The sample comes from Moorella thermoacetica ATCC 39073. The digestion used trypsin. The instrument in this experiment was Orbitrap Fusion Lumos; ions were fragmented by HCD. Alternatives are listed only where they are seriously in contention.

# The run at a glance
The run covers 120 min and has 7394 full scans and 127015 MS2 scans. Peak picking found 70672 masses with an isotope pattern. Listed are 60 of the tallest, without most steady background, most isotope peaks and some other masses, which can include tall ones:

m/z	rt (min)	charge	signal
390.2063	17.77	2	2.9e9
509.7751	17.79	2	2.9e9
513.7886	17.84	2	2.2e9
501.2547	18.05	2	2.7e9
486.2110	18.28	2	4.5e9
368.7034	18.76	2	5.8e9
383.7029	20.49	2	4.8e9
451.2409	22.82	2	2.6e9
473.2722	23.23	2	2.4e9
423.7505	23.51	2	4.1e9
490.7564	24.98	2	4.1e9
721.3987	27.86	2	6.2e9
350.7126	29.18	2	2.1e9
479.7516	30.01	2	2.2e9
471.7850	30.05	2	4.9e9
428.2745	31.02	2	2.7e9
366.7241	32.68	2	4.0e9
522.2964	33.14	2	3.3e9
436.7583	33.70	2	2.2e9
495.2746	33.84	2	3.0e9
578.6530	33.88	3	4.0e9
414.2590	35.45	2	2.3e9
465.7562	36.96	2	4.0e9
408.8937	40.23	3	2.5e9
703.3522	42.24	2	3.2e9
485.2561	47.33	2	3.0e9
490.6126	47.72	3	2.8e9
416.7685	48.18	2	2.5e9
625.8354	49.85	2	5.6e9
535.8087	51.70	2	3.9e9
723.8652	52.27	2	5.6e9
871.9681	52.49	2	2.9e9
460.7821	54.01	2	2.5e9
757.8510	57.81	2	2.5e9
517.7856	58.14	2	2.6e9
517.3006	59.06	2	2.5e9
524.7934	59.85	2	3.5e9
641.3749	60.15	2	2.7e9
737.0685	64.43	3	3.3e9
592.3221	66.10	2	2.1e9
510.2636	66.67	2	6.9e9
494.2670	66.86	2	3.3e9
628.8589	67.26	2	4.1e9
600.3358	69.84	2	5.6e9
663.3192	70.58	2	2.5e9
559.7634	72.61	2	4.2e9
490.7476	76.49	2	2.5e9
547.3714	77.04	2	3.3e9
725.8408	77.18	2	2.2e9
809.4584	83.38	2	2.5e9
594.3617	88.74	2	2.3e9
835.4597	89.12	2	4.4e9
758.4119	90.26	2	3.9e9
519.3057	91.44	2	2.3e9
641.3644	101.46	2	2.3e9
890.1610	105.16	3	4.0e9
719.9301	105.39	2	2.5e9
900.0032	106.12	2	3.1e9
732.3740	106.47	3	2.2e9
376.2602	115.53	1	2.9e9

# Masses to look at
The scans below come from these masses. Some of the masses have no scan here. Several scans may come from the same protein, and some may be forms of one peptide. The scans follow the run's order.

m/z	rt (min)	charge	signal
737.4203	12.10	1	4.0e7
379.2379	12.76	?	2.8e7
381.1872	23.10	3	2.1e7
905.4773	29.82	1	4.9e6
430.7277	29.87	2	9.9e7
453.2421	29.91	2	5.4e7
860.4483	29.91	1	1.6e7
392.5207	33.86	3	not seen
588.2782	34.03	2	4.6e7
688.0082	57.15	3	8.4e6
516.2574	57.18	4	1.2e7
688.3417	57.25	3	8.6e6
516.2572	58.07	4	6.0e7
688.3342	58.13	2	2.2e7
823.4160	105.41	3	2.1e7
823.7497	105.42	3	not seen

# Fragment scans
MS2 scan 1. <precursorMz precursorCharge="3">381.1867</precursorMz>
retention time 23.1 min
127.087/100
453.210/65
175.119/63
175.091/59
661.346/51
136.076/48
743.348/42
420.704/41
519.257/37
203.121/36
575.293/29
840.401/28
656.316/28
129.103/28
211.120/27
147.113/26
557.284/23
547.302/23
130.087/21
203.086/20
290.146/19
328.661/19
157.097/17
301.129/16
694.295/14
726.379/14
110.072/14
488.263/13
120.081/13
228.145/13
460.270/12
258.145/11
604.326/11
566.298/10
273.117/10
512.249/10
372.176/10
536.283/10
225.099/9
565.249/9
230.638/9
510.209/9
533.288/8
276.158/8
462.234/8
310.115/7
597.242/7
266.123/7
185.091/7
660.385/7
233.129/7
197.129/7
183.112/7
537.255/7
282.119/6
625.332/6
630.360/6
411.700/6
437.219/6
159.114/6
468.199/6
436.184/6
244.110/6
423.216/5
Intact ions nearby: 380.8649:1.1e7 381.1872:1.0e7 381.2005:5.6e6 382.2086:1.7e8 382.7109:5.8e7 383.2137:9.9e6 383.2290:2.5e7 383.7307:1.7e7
Annotation: 110.072 = immonium H; 129.103 = y1-H2O; 130.087 = y1-NH3; 147.113 = y1; 175.091 = a2; 203.086 = b2; 258.145 = y2-H2O; 276.158 = y2; 282.119 = internal SHG; 328.661 = y5^2; 372.176 = y6^2; 411.700 = y7-H2O^2; 420.704 = y7^2; 462.234 = y3; 468.199 = internal SHGW; 510.209 = internal HGWE; 519.257 = y4; 565.249 = internal PSHGW; 656.316 = y5; 694.295 = internal PSHGWE; 743.348 = y6; 840.401 = y7
Ranking:
* AMVPSHGWEK (99%)

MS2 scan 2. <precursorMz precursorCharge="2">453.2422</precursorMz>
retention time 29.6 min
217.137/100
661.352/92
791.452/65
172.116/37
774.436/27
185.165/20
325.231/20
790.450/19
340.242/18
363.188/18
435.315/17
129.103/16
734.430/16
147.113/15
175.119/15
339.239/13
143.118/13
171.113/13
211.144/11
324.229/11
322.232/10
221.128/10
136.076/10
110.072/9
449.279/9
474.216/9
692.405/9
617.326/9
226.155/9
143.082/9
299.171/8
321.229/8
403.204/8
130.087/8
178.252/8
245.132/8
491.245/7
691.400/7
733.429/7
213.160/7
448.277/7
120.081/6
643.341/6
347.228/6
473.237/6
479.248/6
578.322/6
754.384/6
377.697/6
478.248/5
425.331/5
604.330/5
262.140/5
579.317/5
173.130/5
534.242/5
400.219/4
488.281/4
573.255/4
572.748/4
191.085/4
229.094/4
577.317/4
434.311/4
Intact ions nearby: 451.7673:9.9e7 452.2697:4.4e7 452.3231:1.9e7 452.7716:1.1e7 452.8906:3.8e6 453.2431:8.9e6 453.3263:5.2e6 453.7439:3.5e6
Annotation: 129.103 = y1-H2O; 130.087 = y1-NH3; 147.113 = y1; 217.137 = a2; 245.132 = b2; 262.140 = y2; 299.171 = internal GLQ; 363.188 = y3; 400.219 = internal GLQT; 473.237 = y4-H2O; 474.216 = y4-NH3; 491.245 = y4; 604.330 = y5; 643.341 = y6-H2O; 661.352 = y6; 774.436 = y7
Ranking:
* MIGLQTDK (99%)

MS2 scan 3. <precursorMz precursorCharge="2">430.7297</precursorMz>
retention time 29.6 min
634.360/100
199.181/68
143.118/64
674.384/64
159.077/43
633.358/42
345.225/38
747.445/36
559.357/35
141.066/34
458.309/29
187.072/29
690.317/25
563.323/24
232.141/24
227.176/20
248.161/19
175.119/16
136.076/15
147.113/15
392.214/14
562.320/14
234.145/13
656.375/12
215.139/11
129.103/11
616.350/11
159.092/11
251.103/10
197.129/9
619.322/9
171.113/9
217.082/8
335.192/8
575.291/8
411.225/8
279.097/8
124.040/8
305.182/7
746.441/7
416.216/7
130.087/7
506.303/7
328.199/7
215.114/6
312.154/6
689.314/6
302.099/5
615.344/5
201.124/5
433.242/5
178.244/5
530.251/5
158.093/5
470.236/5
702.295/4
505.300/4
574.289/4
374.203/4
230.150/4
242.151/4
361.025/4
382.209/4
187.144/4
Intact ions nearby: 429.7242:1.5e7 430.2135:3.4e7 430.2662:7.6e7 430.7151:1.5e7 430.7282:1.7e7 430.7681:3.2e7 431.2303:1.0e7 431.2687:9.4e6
Annotation: 158.093 = y1-NH3; 159.077 = a2; 175.119 = y1; 187.072 = b2; 215.114 = y2-NH3; 232.141 = y2; 302.099 = b3; 328.199 = y3-NH3; 345.225 = y3; 458.309 = y4; 559.357 = y5; 656.375 = y6-H2O; 674.384 = y6
Ranking:
* GEDTLLGR (99%)
Probable co-eluting peptide: ILAGLGTSK (2+, m/z 430.27): 147.113 = y1; 227.176 = b2; 234.145 = y2; 335.192 = y3; 392.214 = y4; 505.300 = y5; 562.320 = y6; 633.358 = y7; 746.441 = y8

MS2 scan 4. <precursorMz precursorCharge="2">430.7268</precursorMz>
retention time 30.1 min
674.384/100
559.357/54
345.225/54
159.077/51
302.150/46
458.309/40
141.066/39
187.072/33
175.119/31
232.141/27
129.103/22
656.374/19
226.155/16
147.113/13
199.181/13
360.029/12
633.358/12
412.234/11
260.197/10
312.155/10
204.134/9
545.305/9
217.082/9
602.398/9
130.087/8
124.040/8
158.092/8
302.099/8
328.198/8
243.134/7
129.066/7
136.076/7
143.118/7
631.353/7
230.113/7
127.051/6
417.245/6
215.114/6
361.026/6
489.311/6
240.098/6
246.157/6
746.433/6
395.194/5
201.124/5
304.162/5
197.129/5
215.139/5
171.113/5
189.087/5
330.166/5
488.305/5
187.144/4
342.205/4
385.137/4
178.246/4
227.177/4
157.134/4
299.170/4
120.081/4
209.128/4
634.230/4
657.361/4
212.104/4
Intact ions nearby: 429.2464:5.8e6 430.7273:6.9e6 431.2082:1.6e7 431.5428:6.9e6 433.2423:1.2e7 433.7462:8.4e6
The same precursor as scan 3 and at about the same time. Recurring here: scan 3's b2, b3, y1, y2, y3, y4, y5 and y6.
Annotation: 143.118 = internal LG-CO; 158.092 = y1-NH3; 159.077 = a2; 171.113 = internal LG; 175.119 = y1; 187.072 = b2; 187.144 = internal TL-CO; 189.087 = internal DT-CO; 197.129 = internal TL-H2O; 199.181 = internal LL-CO; 215.114 = y2-NH3; 215.139 = internal TL; 217.082 = internal DT; 227.177 = internal LL; 232.141 = y2; 302.099 = b3; 312.155 = internal DTL-H2O; 328.198 = y3-NH3; 330.166 = internal DTL; 345.225 = y3; 385.137 = b4-H2O; 458.309 = y4; 559.357 = y5; 656.374 = y6-H2O; 657.361 = y6-NH3; 674.384 = y6
Ranking:
* GEDTLLGR (99%)

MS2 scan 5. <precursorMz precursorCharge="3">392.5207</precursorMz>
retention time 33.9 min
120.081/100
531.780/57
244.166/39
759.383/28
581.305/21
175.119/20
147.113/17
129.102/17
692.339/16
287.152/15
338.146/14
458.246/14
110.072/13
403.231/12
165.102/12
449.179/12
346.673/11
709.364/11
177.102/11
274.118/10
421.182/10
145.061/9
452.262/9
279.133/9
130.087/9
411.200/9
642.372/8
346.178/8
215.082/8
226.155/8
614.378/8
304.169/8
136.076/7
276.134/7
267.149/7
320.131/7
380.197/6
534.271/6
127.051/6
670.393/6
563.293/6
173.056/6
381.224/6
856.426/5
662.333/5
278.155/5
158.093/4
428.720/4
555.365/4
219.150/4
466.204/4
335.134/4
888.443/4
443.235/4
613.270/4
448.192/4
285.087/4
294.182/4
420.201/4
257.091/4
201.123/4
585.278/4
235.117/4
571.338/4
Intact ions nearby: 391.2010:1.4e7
Annotation: 110.072 = immonium H; 120.081 = immonium F; 129.102 = y1-H2O; 130.087 = y1-NH3; 145.061 = a2; 147.113 = y1; 173.056 = b2; 226.155 = y2-H2O; 235.117 = internal HP; 244.166 = y2; 276.134 = internal FQ; 338.146 = internal EAH; 346.178 = y6-H2O^2; 346.673 = y6-NH3^2; 381.224 = y3; 428.720 = y7^2; 449.179 = b4-H2O; 452.262 = y4; 466.204 = internal QEAH; 563.293 = y5-H2O; 581.305 = y5; 692.339 = y6-NH3; 709.364 = y6; 856.426 = y7
Ranking:
* DGFFQEAHPK (99%)
Probable co-eluting peptide: LFRPGAMVER (3+, m/z 392.55): 175.119 = y1; 403.231 = y3; 534.271 = y4; 571.338 = b5; 642.372 = b6; 662.333 = y6; 759.383 = y7

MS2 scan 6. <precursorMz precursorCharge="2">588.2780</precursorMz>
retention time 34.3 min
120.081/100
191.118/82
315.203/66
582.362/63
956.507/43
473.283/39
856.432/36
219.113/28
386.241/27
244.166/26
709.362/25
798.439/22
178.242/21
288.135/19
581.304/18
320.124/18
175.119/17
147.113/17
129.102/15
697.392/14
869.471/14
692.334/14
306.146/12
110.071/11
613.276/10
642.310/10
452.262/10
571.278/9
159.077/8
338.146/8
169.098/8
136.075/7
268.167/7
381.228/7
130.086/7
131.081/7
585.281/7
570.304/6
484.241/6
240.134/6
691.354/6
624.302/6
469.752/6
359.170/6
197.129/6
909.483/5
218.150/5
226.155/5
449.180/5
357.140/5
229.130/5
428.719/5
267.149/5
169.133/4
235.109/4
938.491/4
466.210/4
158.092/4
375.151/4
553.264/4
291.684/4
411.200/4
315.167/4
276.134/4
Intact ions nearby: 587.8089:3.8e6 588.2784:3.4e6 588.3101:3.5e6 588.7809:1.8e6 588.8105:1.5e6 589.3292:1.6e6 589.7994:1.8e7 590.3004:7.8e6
The same neutral mass as scan 5, at another charge and at about the same time. Shared peaks include that scan's y1, y2, y3, y4, y5, y6, y7 and y7^2.
Annotation: 110.071 = immonium H; 120.081 = immonium F; 129.102 = y1-H2O; 130.086 = y1-NH3; 147.113 = y1; 226.155 = y2-H2O; 244.166 = y2; 320.124 = b3; 338.146 = internal EAH; 381.228 = y3; 428.719 = y7^2; 449.180 = b4-H2O; 452.262 = y4; 581.304 = y5; 691.354 = y6-H2O; 692.334 = y6-NH3; 709.362 = y6; 856.432 = y7
Ranking:
* DGFFQEAHPK (99%)

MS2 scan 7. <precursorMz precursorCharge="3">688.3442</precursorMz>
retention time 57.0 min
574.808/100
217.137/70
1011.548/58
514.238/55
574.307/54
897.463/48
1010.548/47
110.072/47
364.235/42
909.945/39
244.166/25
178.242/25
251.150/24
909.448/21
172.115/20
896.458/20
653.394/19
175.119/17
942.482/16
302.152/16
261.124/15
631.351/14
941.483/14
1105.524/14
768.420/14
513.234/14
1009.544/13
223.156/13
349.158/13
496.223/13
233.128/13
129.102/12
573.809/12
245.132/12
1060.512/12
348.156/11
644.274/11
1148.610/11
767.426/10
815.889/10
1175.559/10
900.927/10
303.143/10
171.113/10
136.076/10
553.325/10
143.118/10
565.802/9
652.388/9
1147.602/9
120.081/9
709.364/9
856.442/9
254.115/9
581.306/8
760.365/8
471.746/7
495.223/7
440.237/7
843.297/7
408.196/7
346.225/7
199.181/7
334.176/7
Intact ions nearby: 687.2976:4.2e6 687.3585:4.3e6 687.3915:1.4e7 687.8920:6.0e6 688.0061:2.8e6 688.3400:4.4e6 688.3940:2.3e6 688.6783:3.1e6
Annotation: 110.072 = immonium H; 120.081 = immonium F; 129.102 = y1-H2O; 217.137 = a2; 244.166 = y2; 245.132 = b2; 302.152 = b3; 581.306 = y5; 709.364 = y6; 760.365 = y13^2; 815.889 = y14-NH3^2; 856.442 = y7; 900.927 = b16-H2O^2; 909.448 = y16^2; 909.945 = b16^2; 1060.512 = y9; 1175.559 = y10
Ranking:
* MIGLQTDKDGFFQEAHPK with an M+1 precursor (99%)

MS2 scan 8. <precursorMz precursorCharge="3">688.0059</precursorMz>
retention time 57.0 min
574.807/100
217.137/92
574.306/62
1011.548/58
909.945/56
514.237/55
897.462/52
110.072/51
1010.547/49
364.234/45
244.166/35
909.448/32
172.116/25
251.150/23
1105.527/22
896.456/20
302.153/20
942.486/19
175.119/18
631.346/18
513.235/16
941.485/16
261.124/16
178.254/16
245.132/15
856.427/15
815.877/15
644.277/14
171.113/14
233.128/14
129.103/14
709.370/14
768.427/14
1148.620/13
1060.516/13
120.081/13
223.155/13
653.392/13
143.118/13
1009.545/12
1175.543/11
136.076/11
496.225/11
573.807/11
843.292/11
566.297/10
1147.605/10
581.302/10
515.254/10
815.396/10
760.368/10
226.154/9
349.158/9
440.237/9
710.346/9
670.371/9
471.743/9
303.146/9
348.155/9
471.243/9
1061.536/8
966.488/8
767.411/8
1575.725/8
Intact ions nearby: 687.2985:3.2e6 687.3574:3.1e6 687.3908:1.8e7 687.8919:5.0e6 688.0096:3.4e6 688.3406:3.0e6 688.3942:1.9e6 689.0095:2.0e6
Against scan 6, this peptide measures about 886.45 Da heavier. The peaks in common include that scan's y2, y5, y6 and y7.
Annotation: 110.072 = immonium H; 120.081 = immonium F; 129.103 = y1-H2O; 217.137 = a2; 226.154 = y2-H2O; 244.166 = y2; 245.132 = b2; 302.153 = b3; 581.302 = y5; 709.370 = y6; 760.368 = y13^2; 815.396 = y14-H2O^2; 815.877 = y14-NH3^2; 856.427 = y7; 909.448 = y16^2; 909.945 = b16^2; 1060.516 = y9; 1175.543 = y10
Ranking:
* MIGLQTDKDGFFQEAHPK (99%)

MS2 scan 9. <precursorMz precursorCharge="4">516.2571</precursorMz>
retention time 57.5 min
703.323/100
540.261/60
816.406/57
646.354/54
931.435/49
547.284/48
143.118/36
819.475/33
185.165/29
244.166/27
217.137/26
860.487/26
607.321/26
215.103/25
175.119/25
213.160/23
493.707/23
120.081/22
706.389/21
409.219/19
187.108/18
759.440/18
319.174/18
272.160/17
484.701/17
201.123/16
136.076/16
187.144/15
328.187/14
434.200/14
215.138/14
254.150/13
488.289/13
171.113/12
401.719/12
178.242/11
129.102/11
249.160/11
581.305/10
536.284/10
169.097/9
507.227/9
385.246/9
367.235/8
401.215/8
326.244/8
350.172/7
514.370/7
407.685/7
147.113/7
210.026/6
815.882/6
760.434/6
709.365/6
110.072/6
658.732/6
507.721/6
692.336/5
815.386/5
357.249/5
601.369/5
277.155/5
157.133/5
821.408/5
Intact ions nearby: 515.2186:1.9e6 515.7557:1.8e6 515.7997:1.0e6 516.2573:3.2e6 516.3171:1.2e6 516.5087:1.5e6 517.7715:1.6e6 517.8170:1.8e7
Same neutral mass as scan 8, in a different charge state. The peaks in common include scan 8's y2, y5 and y6.
Annotation: 110.072 = immonium H; 120.081 = immonium F; 129.102 = y1-H2O; 147.113 = y1; 217.137 = a2; 244.166 = y2; 581.305 = y5; 692.336 = y6-NH3; 709.365 = y6; 815.386 = y14-H2O^2; 815.882 = y14-NH3^2
Ranking:
* MIGLQTDKDGFFQEAHPK (60%)
Probable co-eluting peptide: VDIYMAYR (2+, m/z 515.75): 175.119 = y1; 215.103 = b2; 328.187 = b3; 409.219 = y3; 540.261 = y4; 703.323 = y5; 816.406 = y6; 931.435 = y7

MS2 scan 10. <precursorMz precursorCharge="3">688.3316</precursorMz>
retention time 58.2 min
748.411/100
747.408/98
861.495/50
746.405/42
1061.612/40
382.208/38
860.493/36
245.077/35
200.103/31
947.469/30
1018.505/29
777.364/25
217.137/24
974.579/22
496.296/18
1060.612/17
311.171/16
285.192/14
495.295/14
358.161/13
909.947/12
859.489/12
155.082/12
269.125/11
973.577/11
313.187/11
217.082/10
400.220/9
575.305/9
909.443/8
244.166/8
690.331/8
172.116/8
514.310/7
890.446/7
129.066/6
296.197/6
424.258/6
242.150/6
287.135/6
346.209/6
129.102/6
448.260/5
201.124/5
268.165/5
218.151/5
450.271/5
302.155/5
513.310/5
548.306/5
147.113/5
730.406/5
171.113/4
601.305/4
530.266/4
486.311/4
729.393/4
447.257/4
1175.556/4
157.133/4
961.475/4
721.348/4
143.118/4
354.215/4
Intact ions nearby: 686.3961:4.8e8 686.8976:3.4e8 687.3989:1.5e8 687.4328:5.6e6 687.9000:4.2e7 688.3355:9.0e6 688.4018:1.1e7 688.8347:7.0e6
Annotation: 129.102 = y1-H2O; 147.113 = y1; 217.137 = a2; 244.166 = y2; 302.155 = b3; 909.947 = y16^2; 1175.556 = y10
Ranking:
* MIGLQ[+0.9840]TDKDGFFQEAHPK (20%)
* MIGLQTDKDGFFQEAHPK with an M+1 precursor (10%)
Deamidation and a 13C precursor both add about 1 Da.

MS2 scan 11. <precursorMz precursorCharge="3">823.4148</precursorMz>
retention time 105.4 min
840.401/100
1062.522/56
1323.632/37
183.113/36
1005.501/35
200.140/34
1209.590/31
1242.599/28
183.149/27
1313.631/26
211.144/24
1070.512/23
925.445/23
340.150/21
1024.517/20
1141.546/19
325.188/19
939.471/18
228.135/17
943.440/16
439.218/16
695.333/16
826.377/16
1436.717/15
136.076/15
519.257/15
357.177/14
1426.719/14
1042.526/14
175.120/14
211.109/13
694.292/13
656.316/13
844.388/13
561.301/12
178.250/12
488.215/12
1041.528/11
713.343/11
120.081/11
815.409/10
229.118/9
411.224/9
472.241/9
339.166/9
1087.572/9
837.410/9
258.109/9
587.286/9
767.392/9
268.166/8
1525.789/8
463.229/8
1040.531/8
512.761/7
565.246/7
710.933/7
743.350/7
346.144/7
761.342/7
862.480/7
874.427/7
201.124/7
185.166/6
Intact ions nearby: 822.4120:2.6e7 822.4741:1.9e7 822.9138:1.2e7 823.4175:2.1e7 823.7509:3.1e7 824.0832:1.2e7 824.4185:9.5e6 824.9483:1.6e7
Compared with scan 1, this peptide measures about 1326.68 Da heavier. Recurring here: that scan's y4, y5, y6 and y7.
Annotation: 200.140 = a2; 201.124 = internal VE-CO; 211.109 = b2-NH3; 228.135 = b2; 229.118 = internal VE; 258.109 = internal AAD; 339.166 = b3-H2O; 340.150 = b3-NH3; 346.144 = internal DMV; 357.177 = b3; 439.218 = b4-NH3; 519.257 = y4; 656.316 = y5; 694.292 = internal PSHGWE; 695.333 = b7-H2O; 713.343 = b7; 743.350 = y6; 826.377 = b8-H2O; 840.401 = y7; 844.388 = b8; 925.445 = b9-H2O; 939.471 = y8; 1024.517 = b10-H2O; 1042.526 = b10; 1070.512 = y9; 1141.546 = y10; 1242.599 = y11; 1313.631 = y12; 1426.719 = y13; 1525.789 = y14
Ranking:
* QVEVAADMVVLATAMVPSHGWEK (99%)

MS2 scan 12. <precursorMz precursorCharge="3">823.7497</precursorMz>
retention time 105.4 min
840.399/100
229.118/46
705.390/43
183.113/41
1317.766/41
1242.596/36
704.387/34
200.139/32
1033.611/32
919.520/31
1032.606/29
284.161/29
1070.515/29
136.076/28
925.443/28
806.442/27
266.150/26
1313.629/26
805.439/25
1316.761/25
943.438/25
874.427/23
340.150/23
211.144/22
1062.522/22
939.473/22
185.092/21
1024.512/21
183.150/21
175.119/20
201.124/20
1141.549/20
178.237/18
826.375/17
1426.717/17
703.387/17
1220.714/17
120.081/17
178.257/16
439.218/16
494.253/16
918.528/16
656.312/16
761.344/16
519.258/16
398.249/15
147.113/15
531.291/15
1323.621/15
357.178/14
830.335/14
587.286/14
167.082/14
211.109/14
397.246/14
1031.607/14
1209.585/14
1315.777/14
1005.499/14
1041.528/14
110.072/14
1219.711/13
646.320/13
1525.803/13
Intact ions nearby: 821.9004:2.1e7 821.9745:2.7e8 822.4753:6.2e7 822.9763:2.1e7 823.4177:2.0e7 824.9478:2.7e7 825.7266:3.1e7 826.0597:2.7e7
Annotation: 110.072 = immonium H; 147.113 = y1; 200.139 = a2; 211.109 = b2-NH3; 266.150 = internal VPS-H2O; 284.161 = internal VPS; 340.150 = b3-NH3; 357.178 = b3; 439.218 = b4-NH3; 519.258 = y4; 656.312 = y5; 826.375 = b8-H2O; 840.399 = y7; 925.443 = b9-H2O; 939.473 = y8; 1024.512 = b10-H2O; 1070.515 = y9; 1141.549 = y10; 1242.596 = y11; 1313.629 = y12; 1426.717 = y13; 1525.803 = y14
Ranking:
* QVEVAADMVVLATAMVPSHGWEK with an M+1 precursor (99%)

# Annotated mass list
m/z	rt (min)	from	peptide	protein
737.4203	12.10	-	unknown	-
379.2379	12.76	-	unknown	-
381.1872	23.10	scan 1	AMVPSHGWEK	Heterodisulfide reductase subunit (Q2RKB0)
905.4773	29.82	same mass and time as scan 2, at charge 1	MIGLQTDK	Heterodisulfide reductase subunit (Q2RKB0)
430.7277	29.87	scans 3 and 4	GEDTLLGR	Heterodisulfide reductase subunit (Q2RKB0)
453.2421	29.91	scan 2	MIGLQTDK	Heterodisulfide reductase subunit (Q2RKB0)
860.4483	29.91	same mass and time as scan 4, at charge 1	GEDTLLGR	Heterodisulfide reductase subunit (Q2RKB0)
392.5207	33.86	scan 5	DGFFQEAHPK	Heterodisulfide reductase subunit (Q2RKB0)
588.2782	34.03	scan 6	DGFFQEAHPK	Heterodisulfide reductase subunit (Q2RKB0)
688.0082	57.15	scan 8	MIGLQTDKDGFFQEAHPK	Heterodisulfide reductase subunit (Q2RKB0)
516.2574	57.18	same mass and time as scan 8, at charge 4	MIGLQTDKDGFFQEAHPK	Heterodisulfide reductase subunit (Q2RKB0)
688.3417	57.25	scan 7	MIGLQTDKDGFFQEAHPK with an M+1 precursor	Heterodisulfide reductase subunit (Q2RKB0)
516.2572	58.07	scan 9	MIGLQTDKDGFFQEAHPK (uncertain)	Heterodisulfide reductase subunit (Q2RKB0), if the peptide is right
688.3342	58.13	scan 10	MIGLQ[+0.9840]TDKDGFFQEAHPK (only a guess)	Heterodisulfide reductase subunit (Q2RKB0), if the peptide is right
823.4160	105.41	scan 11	QVEVAADMVVLATAMVPSHGWEK	Heterodisulfide reductase subunit (Q2RKB0)
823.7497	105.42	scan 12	QVEVAADMVVLATAMVPSHGWEK with an M+1 precursor	Heterodisulfide reductase subunit (Q2RKB0)

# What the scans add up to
- Scans 1, 2, 3, 4, 5, 6, 7, 8, 11 and 12: 6 peptides of Heterodisulfide reductase subunit (Moth_0811, Q2RKB0). These scans cover residues 474-504 and 508-525 of its 660 residues. Scans 9 and 10 may belong here too.